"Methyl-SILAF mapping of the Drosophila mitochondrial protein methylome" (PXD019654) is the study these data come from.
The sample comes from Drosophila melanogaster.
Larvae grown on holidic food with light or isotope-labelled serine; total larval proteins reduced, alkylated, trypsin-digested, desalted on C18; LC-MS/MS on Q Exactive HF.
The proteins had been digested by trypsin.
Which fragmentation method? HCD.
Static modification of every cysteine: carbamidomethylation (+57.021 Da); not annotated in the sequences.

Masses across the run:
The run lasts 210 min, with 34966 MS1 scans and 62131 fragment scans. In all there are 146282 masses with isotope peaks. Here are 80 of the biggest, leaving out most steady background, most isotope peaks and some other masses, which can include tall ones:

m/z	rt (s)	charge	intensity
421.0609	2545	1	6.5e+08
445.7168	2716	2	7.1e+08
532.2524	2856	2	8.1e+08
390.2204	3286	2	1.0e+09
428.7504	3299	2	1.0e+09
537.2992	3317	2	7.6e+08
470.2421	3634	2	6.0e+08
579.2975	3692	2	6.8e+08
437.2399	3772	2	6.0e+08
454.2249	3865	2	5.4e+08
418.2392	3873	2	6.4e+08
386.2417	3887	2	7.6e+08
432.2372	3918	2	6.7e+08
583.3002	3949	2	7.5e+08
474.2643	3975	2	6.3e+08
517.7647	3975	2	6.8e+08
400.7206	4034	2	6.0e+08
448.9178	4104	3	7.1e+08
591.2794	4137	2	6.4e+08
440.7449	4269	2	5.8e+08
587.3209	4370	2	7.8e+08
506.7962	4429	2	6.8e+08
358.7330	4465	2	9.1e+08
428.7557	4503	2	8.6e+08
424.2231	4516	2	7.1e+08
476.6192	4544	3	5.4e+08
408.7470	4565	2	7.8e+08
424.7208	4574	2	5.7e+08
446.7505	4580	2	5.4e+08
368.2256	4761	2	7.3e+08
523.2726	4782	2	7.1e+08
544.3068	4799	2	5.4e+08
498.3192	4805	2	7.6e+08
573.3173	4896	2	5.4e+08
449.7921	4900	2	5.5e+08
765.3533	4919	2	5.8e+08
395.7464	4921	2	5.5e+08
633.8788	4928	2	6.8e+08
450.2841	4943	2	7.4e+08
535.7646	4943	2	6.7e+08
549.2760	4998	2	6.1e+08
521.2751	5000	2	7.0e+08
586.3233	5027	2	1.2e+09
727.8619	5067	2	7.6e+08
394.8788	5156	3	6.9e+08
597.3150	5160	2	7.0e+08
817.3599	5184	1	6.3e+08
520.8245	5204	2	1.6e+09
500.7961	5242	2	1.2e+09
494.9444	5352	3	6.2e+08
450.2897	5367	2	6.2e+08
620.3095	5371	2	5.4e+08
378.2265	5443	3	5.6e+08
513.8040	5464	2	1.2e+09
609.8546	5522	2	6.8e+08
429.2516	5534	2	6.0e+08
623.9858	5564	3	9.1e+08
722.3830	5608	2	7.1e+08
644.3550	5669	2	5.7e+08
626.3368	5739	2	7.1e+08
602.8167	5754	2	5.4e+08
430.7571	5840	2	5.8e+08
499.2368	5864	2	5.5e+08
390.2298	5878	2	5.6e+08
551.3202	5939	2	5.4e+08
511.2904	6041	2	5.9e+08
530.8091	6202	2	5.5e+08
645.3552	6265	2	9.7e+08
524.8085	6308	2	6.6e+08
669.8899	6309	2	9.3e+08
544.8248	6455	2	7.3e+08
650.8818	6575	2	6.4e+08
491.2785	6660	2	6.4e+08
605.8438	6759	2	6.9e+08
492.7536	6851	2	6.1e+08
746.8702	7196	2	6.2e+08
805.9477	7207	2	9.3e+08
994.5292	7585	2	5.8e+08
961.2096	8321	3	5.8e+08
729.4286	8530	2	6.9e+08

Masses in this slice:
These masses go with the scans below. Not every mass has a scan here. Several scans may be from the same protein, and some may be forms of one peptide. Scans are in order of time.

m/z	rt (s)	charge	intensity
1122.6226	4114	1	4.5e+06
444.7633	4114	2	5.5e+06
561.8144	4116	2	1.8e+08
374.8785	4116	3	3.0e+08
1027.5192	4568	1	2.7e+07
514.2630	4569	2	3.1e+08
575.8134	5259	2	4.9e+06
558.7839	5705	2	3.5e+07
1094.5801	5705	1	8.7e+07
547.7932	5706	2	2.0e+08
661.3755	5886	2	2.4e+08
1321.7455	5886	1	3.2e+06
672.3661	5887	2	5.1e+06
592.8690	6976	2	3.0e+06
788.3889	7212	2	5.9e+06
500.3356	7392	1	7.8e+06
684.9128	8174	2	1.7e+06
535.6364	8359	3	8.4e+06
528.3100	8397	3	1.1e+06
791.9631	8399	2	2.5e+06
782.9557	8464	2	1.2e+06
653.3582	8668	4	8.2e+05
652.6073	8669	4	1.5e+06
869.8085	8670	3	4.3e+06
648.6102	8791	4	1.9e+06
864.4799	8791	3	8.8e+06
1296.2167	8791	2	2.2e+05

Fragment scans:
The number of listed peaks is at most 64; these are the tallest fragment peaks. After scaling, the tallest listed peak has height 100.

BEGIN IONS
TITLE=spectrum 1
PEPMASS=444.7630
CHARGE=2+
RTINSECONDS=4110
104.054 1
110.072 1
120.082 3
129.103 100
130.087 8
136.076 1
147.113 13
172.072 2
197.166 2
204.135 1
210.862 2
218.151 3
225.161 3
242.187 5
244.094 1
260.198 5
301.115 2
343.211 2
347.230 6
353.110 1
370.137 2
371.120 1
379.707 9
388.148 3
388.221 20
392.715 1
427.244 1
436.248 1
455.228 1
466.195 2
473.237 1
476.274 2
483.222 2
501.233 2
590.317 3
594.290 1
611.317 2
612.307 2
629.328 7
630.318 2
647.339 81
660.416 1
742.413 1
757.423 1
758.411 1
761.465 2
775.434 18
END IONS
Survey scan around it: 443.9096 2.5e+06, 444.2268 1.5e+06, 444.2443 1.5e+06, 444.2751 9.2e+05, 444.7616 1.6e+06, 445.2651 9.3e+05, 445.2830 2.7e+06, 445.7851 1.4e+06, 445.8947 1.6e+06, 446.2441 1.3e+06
Candidate: LKGNESLK, 99%
Source protein: ATP synthase subunit O, mitochondrial (ATPsynO, Q24439)
Peak identities: 147.113 (y1 +K), 260.198 (y2 +L), 347.230 (y3 +S), 476.274 (y4 +E), 590.317 (y5 +N), 647.339 (y6 +G), 775.434 (y7 +K), 388.221 (y7++), 242.187 (b2 +LK), 629.328 (b6), 742.413 (b7 +L), 129.103 (y1-H2O), 130.087 (y1-NH3), 630.318 (y6-NH3), 757.423 (y7-H2O), 758.411 (y7-NH3), 379.707 (y7-NH3++), 225.161 (b2-NH3), 611.317 (b6-H2O), 612.307 (b6-NH3), 436.248 (p-NH3++), 172.072 (int. GN), 244.094 (int. NE), 301.115 (int. GNE), 388.148 (int. GNES)

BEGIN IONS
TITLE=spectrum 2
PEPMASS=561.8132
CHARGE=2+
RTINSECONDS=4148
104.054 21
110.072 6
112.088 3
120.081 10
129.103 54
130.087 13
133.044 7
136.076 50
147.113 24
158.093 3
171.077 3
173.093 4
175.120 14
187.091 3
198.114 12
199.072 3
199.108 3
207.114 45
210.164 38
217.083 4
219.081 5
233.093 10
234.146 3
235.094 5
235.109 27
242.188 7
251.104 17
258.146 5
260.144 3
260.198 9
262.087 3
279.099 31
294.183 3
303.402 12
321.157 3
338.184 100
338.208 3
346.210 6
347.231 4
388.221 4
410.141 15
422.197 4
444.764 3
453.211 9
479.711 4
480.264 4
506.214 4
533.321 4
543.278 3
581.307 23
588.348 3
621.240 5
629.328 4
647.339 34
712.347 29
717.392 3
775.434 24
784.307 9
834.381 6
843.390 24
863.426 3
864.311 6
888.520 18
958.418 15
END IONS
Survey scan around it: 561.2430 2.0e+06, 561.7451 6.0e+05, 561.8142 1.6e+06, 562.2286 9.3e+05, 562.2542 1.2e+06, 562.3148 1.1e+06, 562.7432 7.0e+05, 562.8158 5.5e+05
Relative to scan 1, the neutral mass is about 234.10 Da heavier. The two peak together, so the shorter may have broken off the longer in the ion source. Shared peaks include scan 1's y1, y2, y3, y7 and y7++. Shifted by that mass: that scan's b6 to 863.426 (b8 here).
Candidate: SFLKGNESLK, 99%
Source protein: ATP synthase subunit O, mitochondrial (ATPsynO, Q24439)
Peak identities: 147.113 (y1 +K), 260.198 (y2 +L), 347.231 (y3 +S), 775.434 (y7), 388.221 (y7++), 888.520 (y8 +L), 444.764 (y8++), 235.109 (b2 +SF), 863.426 (b8), 129.103 (y1-H2O), 130.087 (y1-NH3), 242.188 (y2-H2O), 629.328 (y6-H2O), 207.114 (a2), 120.081 (F immonium)
Likely interfering peptide: YDMMKDYR, 2+, precursor 561.24. Ions: 175.120 (y1), 279.099 (b2), 338.184 (y2), 410.141 (b3), 453.211 (y3), 581.307 (y4), 712.347 (y5), 784.307 (b6), 843.390 (y6), 958.418 (y7)

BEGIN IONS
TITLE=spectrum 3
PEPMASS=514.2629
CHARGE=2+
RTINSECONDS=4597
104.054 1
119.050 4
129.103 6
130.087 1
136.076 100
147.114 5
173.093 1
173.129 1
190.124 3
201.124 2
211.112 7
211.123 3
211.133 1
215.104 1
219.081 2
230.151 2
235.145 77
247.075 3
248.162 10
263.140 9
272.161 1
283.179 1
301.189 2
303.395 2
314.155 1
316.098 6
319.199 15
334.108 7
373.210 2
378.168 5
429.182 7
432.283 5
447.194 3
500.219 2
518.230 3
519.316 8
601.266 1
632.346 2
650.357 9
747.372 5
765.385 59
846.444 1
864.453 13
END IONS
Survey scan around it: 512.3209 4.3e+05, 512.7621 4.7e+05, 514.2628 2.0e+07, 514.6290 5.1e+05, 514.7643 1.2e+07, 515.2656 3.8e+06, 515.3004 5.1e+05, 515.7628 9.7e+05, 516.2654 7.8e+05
Candidate: YVDMSIATK, 99%
Source protein: ATP synthase subunit O, mitochondrial (ATPsynO, Q24439)
Peak identities: 147.114 (y1 +K), 248.162 (y2 +T), 319.199 (y3 +A), 432.283 (y4 +I), 519.316 (y5 +S), 650.357 (y6 +M), 765.385 (y7 +D), 864.453 (y8 +V), 263.140 (b2 +YV), 378.168 (b3 +D), 129.103 (y1-H2O), 130.087 (y1-NH3), 230.151 (y2-H2O), 301.189 (y3-H2O), 632.346 (y6-H2O), 747.372 (y7-H2O), 846.444 (y8-H2O), 235.145 (a2), 173.093 (int. AT), 173.129 (int. SI-CO), 201.124 (int. SI), 215.104 (int. VD), 219.081 (int. MS), 247.075 (int. DM), 272.161 (int. SIA), 316.098 (int. DMS-H2O), 334.108 (int. DMS), 373.210 (int. SIAT), 447.194 (int. DMSI), 104.054 (M immonium), 136.076 (Y immonium)

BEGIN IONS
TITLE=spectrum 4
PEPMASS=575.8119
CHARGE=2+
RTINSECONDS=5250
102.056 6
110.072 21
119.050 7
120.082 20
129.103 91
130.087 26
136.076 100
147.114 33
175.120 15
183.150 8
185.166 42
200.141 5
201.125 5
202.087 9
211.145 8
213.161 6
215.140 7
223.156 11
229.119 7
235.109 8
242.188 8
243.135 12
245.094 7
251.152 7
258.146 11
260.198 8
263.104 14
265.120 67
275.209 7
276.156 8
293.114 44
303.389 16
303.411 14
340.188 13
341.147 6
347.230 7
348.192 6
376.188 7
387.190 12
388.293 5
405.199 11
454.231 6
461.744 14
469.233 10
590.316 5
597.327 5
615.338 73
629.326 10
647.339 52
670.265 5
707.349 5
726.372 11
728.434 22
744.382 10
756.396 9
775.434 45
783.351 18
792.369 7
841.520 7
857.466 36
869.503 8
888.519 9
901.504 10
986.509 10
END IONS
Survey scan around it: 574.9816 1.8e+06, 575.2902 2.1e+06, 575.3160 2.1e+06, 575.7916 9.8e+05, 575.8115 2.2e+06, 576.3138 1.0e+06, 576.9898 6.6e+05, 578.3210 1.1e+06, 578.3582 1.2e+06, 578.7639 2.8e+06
Against scan 2, this peptide measures about 28.00 Da heavier. The peaks in common include that scan's y1, y2, y3, y7 and y8. Moved by the same mass: scan 2's b2 to 263.104.
Candidate: (fo)-SFLKGNESLK, 85%
Source protein: ATP synthase subunit O, mitochondrial (ATPsynO, Q24439)
Peak identities: 147.114 (y1 +K), 260.198 (y2 +L), 347.230 (y3 +S), 590.316 (y5 +NE), 647.339 (y6 +G), 775.434 (y7 +K), 888.519 (y8 +L), 263.104 (b2 +(fo)-SF), 376.188 (b3 +L), 129.103 (y1-H2O), 130.087 (y1-NH3), 242.188 (y2-H2O), 629.326 (y6-H2O), 245.094 (b2-H2O), 235.109 (a2), 348.192 (a3), 102.056 (E immonium), 120.082 (F immonium)

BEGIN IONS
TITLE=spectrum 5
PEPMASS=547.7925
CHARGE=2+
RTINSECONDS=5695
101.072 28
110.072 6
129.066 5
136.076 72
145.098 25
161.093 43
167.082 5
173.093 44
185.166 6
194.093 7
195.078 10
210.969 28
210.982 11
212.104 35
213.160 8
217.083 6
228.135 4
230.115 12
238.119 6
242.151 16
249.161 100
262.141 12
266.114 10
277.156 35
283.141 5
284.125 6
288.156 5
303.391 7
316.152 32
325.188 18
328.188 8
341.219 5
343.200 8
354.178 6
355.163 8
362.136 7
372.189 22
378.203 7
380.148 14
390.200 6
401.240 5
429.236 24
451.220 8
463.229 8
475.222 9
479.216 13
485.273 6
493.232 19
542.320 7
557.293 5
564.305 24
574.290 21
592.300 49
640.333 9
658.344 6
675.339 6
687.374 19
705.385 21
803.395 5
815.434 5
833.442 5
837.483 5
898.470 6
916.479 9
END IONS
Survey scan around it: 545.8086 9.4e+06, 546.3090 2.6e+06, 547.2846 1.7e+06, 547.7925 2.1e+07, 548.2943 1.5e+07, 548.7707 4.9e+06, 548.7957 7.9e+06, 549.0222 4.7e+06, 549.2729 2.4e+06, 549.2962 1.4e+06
Candidate: LYTDVIQTAA, 99%
Source protein: ATP synthase subunit O, mitochondrial (ATPsynO, Q24439)
Peak identities: 161.093 (y2 +AA), 262.141 (y3 +T), 390.200 (y4 +Q), 277.156 (b2 +LY), 378.203 (b3 +T), 493.232 (b4 +D), 592.300 (b5 +V), 705.385 (b6 +I), 833.442 (b7 +Q), 372.189 (y4-H2O), 485.273 (y5-H2O), 475.222 (b4-H2O), 574.290 (b5-H2O), 687.374 (b6-H2O), 815.434 (b7-H2O), 916.479 (b8-H2O), 249.161 (a2), 564.305 (a5), 145.098 (int. TA-CO), 173.093 (int. TA), 185.166 (int. VI-CO), 212.104 (int. QT-H2O), 213.160 (int. VI), 217.083 (int. TD), 230.115 (int. QT), 242.151 (int. IQ), 316.152 (int. TDV), 325.188 (int. IQT-H2O), 328.188 (int. DVI), 341.219 (int. VIQ), 343.200 (int. IQT), 362.136 (int. YTD-H2O), 380.148 (int. YTD), 429.236 (int. TDVI), 479.216 (int. YTDV), 101.072 (Q immonium), 136.076 (Y immonium)

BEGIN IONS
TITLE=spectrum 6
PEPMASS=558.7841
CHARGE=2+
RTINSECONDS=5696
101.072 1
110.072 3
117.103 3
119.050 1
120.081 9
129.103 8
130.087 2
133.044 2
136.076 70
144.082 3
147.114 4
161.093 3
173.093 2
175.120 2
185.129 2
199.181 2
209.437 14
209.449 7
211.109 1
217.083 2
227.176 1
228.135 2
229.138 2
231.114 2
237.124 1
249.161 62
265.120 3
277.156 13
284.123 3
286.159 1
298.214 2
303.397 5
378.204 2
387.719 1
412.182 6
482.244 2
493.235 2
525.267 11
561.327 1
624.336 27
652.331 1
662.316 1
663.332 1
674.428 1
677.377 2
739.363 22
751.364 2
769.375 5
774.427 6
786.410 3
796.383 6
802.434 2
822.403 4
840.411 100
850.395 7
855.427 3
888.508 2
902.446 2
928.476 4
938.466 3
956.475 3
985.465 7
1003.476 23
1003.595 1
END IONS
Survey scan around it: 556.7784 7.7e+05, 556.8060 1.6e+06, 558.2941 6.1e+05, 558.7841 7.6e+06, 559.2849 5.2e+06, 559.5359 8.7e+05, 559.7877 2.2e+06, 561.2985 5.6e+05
Candidate: not identified

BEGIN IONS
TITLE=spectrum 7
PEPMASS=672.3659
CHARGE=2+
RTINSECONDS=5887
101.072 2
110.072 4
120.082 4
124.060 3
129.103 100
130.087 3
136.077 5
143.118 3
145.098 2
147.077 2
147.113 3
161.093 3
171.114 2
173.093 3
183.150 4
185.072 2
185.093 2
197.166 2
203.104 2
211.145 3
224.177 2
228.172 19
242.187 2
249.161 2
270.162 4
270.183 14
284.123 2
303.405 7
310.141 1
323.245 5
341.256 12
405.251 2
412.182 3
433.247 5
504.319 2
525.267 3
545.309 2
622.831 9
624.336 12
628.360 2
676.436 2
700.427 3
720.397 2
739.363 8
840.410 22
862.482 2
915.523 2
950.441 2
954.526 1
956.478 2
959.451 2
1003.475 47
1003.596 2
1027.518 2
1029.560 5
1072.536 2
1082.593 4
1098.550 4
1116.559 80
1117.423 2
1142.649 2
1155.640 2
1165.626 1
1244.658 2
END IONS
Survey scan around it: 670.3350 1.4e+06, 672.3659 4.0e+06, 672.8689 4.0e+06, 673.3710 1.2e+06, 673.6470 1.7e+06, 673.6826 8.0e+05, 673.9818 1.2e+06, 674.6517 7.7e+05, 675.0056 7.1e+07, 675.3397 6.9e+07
Candidate: none found

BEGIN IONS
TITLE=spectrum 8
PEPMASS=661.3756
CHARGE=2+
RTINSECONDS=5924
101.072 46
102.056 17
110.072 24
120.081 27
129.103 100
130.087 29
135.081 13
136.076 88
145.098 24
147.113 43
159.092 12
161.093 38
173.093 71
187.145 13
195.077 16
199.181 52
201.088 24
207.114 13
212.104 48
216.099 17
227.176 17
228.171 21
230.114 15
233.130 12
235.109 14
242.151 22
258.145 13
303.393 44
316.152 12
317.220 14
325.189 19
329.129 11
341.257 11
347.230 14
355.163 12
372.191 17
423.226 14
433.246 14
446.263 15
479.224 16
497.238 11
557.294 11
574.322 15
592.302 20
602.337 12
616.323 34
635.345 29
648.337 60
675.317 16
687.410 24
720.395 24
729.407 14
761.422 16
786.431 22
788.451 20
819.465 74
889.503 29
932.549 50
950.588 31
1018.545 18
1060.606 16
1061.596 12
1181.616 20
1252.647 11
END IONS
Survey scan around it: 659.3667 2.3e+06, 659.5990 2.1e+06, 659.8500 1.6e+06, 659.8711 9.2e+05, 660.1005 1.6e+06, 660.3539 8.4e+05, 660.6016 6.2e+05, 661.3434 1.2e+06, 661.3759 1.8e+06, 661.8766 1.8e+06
Compared with scan 5, the neutral mass is about 227.17 Da heavier. The peaks in common include that scan's y2. Shifted by that mass: scan 5's b4 to 720.395 (b6 here), b5 to 819.465 (b7 here), b6 to 932.549 (b8 here), b7 to 1060.606 (b9 here).
Candidate: VKLYTDVIQTAA, 99%
Source protein: ATP synthase subunit O, mitochondrial (ATPsynO, Q24439)
Peak identities: 161.093 (y2 +AA), 228.171 (b2 +VK), 341.257 (b3 +L), 720.395 (b6 +YTD), 819.465 (b7 +V), 932.549 (b8 +I), 1060.606 (b9 +Q), 372.191 (y4-H2O), 316.152 (int. TDV), 101.072 (Q immonium), 136.076 (Y immonium)

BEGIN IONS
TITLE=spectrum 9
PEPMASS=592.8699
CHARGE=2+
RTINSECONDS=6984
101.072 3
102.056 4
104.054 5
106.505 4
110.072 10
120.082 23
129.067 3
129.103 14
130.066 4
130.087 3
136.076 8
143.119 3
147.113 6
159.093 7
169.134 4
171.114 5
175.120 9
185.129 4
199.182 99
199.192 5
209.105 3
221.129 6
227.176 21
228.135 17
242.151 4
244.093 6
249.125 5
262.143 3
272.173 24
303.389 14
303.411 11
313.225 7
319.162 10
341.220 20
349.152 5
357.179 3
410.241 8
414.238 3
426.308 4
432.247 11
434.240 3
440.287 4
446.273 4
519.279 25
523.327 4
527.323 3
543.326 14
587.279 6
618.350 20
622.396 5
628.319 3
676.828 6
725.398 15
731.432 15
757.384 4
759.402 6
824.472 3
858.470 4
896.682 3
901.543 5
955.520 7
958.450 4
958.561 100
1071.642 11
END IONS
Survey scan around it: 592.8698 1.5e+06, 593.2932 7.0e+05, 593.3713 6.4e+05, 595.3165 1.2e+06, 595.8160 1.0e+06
Candidate: IIGGLIVSIGDK, 99%
Source protein: ATP synthase subunit O, mitochondrial (ATPsynO, Q24439)
Peak identities: 147.113 (y1 +K), 262.143 (y2 +D), 319.162 (y3 +G), 432.247 (y4 +I), 519.279 (y5 +S), 618.350 (y6 +V), 731.432 (y7 +I), 901.543 (y9 +GL), 958.561 (y10 +G), 1071.642 (y11 +I), 227.176 (b2 +II), 341.220 (b4 +GG), 129.103 (y1-H2O), 130.087 (y1-NH3), 414.238 (y4-H2O), 527.323 (y11-H2O++), 199.182 (a2), 313.225 (a4), 143.119 (int. IG-CO), 171.114 (int. IG), 228.135 (int. IGG)

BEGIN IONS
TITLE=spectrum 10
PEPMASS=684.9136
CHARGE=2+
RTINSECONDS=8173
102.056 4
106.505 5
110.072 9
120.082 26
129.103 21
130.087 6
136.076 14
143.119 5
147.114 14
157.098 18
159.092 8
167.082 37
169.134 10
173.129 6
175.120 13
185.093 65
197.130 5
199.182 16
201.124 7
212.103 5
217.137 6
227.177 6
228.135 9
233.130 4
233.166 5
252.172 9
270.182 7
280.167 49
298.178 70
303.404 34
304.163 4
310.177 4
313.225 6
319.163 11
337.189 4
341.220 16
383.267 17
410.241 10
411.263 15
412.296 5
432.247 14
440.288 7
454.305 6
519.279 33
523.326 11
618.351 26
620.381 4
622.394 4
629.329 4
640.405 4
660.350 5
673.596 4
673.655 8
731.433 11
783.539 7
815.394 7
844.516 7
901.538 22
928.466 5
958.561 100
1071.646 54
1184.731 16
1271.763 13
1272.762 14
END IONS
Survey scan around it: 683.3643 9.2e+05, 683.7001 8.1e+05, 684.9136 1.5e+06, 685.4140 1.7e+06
Against scan 9, this peptide measures about 184.09 Da heavier. Shared peaks include scan 9's y3, y4, y5, y6, y7, y9, y10 and y11. Moved by the same mass: scan 9's b2 to 411.263 (b4 here).
Candidate: PSIIGGLIVSIGDK, 99%
Source protein: ATP synthase subunit O, mitochondrial (ATPsynO, Q24439)
Peak identities: 147.114 (y1 +K), 319.163 (y3 +GD), 432.247 (y4 +I), 519.279 (y5 +S), 618.351 (y6 +V), 731.433 (y7 +I), 844.516 (y8 +L), 901.538 (y9 +G), 958.561 (y10 +G), 1071.646 (y11 +I), 1184.731 (y12 +I), 1271.763 (y13 +S), 185.093 (b2 +PS), 298.178 (b3 +I), 411.263 (b4 +I), 129.103 (y1-H2O), 130.087 (y1-NH3), 167.082 (b2-H2O), 280.167 (b3-H2O), 620.381 (b7-H2O), 157.098 (a2), 270.182 (a3), 383.267 (a4), 173.129 (int. SI-CO), 199.182 (int. II-CO), 201.124 (int. SI), 227.177 (int. II), 228.135 (int. IGG), 341.220 (int. IIGG), 1272.762 (y13 M+1)

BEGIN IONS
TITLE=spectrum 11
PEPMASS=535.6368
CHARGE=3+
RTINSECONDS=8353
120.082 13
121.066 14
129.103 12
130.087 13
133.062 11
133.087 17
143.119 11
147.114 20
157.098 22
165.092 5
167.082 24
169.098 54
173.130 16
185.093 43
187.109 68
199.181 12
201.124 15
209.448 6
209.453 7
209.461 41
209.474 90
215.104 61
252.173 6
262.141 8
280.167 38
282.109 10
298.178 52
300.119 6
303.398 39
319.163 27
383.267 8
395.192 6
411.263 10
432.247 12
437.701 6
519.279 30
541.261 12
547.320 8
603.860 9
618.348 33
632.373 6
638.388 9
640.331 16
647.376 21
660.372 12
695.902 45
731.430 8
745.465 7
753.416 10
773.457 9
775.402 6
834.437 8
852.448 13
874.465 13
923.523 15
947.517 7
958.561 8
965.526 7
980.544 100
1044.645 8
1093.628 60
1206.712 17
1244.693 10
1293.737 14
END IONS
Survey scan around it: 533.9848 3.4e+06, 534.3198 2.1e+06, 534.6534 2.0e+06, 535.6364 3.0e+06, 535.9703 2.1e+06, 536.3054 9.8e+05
Candidate: no peptide assigned

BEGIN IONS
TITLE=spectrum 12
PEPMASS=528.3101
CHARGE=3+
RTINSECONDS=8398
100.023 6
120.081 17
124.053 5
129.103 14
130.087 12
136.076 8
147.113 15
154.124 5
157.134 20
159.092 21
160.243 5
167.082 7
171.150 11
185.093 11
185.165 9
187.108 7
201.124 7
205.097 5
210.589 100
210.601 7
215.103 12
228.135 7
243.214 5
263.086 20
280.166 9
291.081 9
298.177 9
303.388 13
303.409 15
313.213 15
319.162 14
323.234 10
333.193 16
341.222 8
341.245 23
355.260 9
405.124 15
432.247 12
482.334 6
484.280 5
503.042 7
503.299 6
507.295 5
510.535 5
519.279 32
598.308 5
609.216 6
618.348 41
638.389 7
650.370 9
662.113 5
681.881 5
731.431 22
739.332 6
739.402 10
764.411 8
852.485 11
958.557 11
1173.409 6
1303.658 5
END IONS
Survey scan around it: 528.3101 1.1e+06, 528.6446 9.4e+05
Compared with scan 10, the neutral mass is about 214.10 Da heavier. Recurring here: scan 10's y1, y3, y4, y5, y6, y7 and y10.
Candidate: VDPSIIGGLIVSIGDK, 99%
Source protein: ATP synthase subunit O, mitochondrial (ATPsynO, Q24439)
Peak identities: 147.113 (y1 +K), 319.162 (y3 +GD), 432.247 (y4 +I), 519.279 (y5 +S), 618.348 (y6 +V), 731.431 (y7 +I), 958.557 (y10 +GGL), 215.103 (b2 +VD), 739.402 (b8), 852.485 (b9 +L), 129.103 (y1-H2O), 130.087 (y1-NH3), 187.108 (a2), 228.135 (int. IGG), 280.166 (int. PSI-H2O), 298.177 (int. PSI), 341.222 (int. IIGG)

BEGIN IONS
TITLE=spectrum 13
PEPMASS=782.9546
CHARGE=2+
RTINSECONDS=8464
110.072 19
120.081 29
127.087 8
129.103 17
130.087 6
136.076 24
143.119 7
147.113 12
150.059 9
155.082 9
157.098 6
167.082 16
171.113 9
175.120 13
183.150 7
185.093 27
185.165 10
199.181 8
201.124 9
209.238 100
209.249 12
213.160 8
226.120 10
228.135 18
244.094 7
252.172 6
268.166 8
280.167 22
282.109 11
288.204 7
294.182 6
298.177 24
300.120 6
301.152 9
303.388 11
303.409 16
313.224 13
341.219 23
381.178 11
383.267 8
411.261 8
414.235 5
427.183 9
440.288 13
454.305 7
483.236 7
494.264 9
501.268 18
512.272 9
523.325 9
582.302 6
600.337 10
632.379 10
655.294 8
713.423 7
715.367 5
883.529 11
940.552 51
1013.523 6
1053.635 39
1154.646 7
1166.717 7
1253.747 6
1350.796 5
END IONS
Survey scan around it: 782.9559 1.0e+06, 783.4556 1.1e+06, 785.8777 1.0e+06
Against scan 12, this peptide measures about 18.01 Da lighter. Shared peaks include scan 12's y1. Shifted by that mass: that scan's y3 to 301.152, y4 to 414.235, y5 to 501.268, y6 to 600.337, y7 to 713.423.
Candidate: VDPSIIGGLIVSIGD(-h2o)K, 90%
Source protein: ATP synthase subunit O, mitochondrial (ATPsynO, Q24439)
Peak identities: 147.113 (y1 +K), 301.152 (y3 +GD(-h2o)), 414.235 (y4 +I), 501.268 (y5 +S), 600.337 (y6 +V), 713.423 (y7 +I), 883.529 (y9 +GL), 940.552 (y10 +G), 1053.635 (y11 +I), 1166.717 (y12 +I), 1253.747 (y13 +S), 1350.796 (y14 +P), 512.272 (b5), 129.103 (y1-H2O), 130.087 (y1-NH3), 226.120 (y2-H2O), 381.178 (b4-H2O), 494.264 (b5-H2O), 228.135 (int. IGG), 280.167 (int. PSI-H2O), 282.109 (int. DPS-H2O), 298.177 (int. PSI), 300.120 (int. DPS), 341.219 (int. IIGG), 383.267 (int. GLIV), 411.261 (int. PSII)

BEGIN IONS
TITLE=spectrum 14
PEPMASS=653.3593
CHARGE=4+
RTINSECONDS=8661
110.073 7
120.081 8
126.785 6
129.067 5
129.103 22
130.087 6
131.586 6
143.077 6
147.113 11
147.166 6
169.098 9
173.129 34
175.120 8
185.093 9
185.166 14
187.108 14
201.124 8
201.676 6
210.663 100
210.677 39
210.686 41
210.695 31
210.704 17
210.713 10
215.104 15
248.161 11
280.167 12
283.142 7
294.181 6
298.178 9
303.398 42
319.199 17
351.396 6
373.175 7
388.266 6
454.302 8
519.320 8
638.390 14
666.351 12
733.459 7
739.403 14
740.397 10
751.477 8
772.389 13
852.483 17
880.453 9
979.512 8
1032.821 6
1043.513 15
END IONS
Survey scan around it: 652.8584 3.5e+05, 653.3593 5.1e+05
Candidate: VDPSIIGGLIVSIGDKYVDM(ox)SIATK as its M+3 isotope, 90%
Source protein: ATP synthase subunit O, mitochondrial (ATPsynO, Q24439)
Peak identities: 147.113 (y1 +K), 248.161 (y2 +T), 319.199 (y3 +A), 519.320 (y5 +SI), 666.351 (y6 +M(ox)), 880.453 (y8 +VD), 1043.513 (y9 +Y), 772.389 (y14++), 215.104 (b2 +VD), 739.403 (b8), 852.483 (b9 +L), 129.103 (y1-H2O), 130.087 (y1-NH3), 979.512 (y9-CH4SO), 187.108 (a2), 280.167 (int. PSI-H2O), 298.178 (int. PSI), 373.175 (int. SIGD)

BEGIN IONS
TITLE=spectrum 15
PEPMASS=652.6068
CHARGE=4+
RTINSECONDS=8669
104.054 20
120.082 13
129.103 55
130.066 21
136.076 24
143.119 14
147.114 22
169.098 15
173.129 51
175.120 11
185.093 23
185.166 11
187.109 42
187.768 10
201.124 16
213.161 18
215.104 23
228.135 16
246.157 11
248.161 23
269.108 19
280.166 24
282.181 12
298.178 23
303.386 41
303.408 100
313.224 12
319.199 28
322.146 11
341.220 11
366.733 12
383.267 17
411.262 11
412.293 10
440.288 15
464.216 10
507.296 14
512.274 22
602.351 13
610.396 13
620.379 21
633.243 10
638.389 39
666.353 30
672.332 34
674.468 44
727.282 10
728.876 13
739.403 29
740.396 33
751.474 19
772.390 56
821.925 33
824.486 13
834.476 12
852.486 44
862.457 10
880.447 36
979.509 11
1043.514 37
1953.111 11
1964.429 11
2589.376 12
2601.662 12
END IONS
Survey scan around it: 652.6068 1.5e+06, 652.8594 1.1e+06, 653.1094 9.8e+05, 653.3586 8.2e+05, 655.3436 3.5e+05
Against scan 12, this peptide measures about 1024.49 Da heavier. Shared peaks include scan 12's b2, b8, b9 and y1.
Candidate: VDPSIIGGLIVSIGDKYVDM(ox)SIATK, 99%
Source protein: ATP synthase subunit O, mitochondrial (ATPsynO, Q24439)
Peak identities: 147.114 (y1 +K), 248.161 (y2 +T), 319.199 (y3 +A), 666.353 (y6 +M(ox)SI), 880.447 (y8 +VD), 1043.514 (y9 +Y), 672.332 (y12++ +GDK), 728.876 (y13++ +I), 772.390 (y14++ +S), 821.925 (y15++ +V), 215.104 (b2 +VD), 512.274 (b5 +PSI), 739.403 (b8 +IGG), 852.486 (b9 +L), 129.103 (y1-H2O), 602.351 (y6-CH4SO), 979.509 (y9-CH4SO), 740.396 (y14-CH4SO++), 834.476 (b9-H2O), 187.109 (a2), 824.486 (a9), 228.135 (int. IGG), 280.166 (int. PSI-H2O), 298.178 (int. PSI), 341.220 (int. IIGG), 383.267 (int. GLIV), 411.262 (int. PSII), 464.216 (int. GDKY), 104.054 (M immonium), 136.076 (Y immonium)

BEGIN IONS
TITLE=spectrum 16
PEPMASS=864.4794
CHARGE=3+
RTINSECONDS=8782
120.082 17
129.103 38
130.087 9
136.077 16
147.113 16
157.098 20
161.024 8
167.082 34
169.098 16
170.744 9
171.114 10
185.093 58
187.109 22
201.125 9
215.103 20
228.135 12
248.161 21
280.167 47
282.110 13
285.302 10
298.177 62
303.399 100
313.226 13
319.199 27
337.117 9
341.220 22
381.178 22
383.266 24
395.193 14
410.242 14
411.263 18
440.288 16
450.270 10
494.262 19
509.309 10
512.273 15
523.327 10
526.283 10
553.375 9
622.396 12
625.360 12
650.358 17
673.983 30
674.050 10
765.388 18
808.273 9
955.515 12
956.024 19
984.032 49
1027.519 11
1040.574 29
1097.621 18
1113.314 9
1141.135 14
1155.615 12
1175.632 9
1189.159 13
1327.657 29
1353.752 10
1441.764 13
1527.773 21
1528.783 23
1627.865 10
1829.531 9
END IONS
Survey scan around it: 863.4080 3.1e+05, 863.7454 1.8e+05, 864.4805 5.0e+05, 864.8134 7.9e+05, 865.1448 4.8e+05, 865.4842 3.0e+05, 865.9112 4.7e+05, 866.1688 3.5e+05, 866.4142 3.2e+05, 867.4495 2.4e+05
Against scan 15, the neutral mass is about 15.98 Da lighter. The peaks in common include that scan's b2, b5, y1, y2 and y3. Shifted by that mass: that scan's y6 to 650.358, y9 to 1027.519.
Candidate: VDPSIIGGLIVSIGDKYVDMSIATK, 99%
Source protein: ATP synthase subunit O, mitochondrial (ATPsynO, Q24439)
Peak identities: 147.113 (y1 +K), 248.161 (y2 +T), 319.199 (y3 +A), 650.358 (y6 +MSI), 765.388 (y7 +D), 1027.519 (y9 +YV), 1155.615 (y10 +K), 1327.657 (y12 +GD), 1527.773 (y14 +SI), 955.515 (y18++), 984.032 (y19++ +G), 1040.574 (y20++ +I), 1189.159 (y23++ +PSI), 215.103 (b2 +VD), 512.273 (b5 +PSI), 625.360 (b6 +I), 129.103 (y1-H2O), 130.087 (y1-NH3), 381.178 (b4-H2O), 494.262 (b5-H2O), 187.109 (a2), 228.135 (int. IGG), 280.167 (int. PSI-H2O), 298.177 (int. PSI), 341.220 (int. IIGG), 383.266 (int. GLIV), 411.263 (int. PSII), 136.077 (Y immonium), 956.024 (y18++ M+1), 1528.783 (y14 M+1)

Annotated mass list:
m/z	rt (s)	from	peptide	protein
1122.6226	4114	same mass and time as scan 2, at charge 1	SFLKGNESLK	ATPsynO
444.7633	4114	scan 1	LKGNESLK	ATPsynO
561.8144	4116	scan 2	SFLKGNESLK	ATPsynO
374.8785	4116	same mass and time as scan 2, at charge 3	SFLKGNESLK	ATPsynO
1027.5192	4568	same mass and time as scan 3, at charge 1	YVDMSIATK	ATPsynO
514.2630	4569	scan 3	YVDMSIATK	ATPsynO
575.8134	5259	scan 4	(fo)-SFLKGNESLK	ATPsynO
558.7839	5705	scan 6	unknown	-
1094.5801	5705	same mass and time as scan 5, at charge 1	LYTDVIQTAA	ATPsynO
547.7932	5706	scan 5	LYTDVIQTAA	ATPsynO
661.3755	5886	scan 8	VKLYTDVIQTAA	ATPsynO
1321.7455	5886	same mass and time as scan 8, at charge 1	VKLYTDVIQTAA	ATPsynO
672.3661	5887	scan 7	unknown	-
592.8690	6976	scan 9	IIGGLIVSIGDK	ATPsynO
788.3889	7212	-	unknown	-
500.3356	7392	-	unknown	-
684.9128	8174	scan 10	PSIIGGLIVSIGDK	ATPsynO
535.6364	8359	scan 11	unknown	-
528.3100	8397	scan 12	VDPSIIGGLIVSIGDK	ATPsynO
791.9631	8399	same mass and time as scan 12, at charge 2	VDPSIIGGLIVSIGDK	ATPsynO
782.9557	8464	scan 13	VDPSIIGGLIVSIGD(-h2o)K	ATPsynO
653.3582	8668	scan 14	VDPSIIGGLIVSIGDKYVDM(ox)SIATK as its M+3 isotope	ATPsynO
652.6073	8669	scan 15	VDPSIIGGLIVSIGDKYVDM(ox)SIATK	ATPsynO
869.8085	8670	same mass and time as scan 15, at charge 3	VDPSIIGGLIVSIGDKYVDM(ox)SIATK	ATPsynO
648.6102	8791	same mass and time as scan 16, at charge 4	VDPSIIGGLIVSIGDKYVDMSIATK	ATPsynO
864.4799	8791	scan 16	VDPSIIGGLIVSIGDKYVDMSIATK	ATPsynO
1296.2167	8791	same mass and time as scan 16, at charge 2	VDPSIIGGLIVSIGDKYVDMSIATK	ATPsynO

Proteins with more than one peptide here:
- Scans 1, 2, 3, 4, 5, 8, 9, 10, 12, 13, 14, 15 and 16: 9 peptides of ATP synthase subunit O, mitochondrial (ATPsynO, Q24439). These scans cover residues 159-168 and 173-209 of its 209 residues.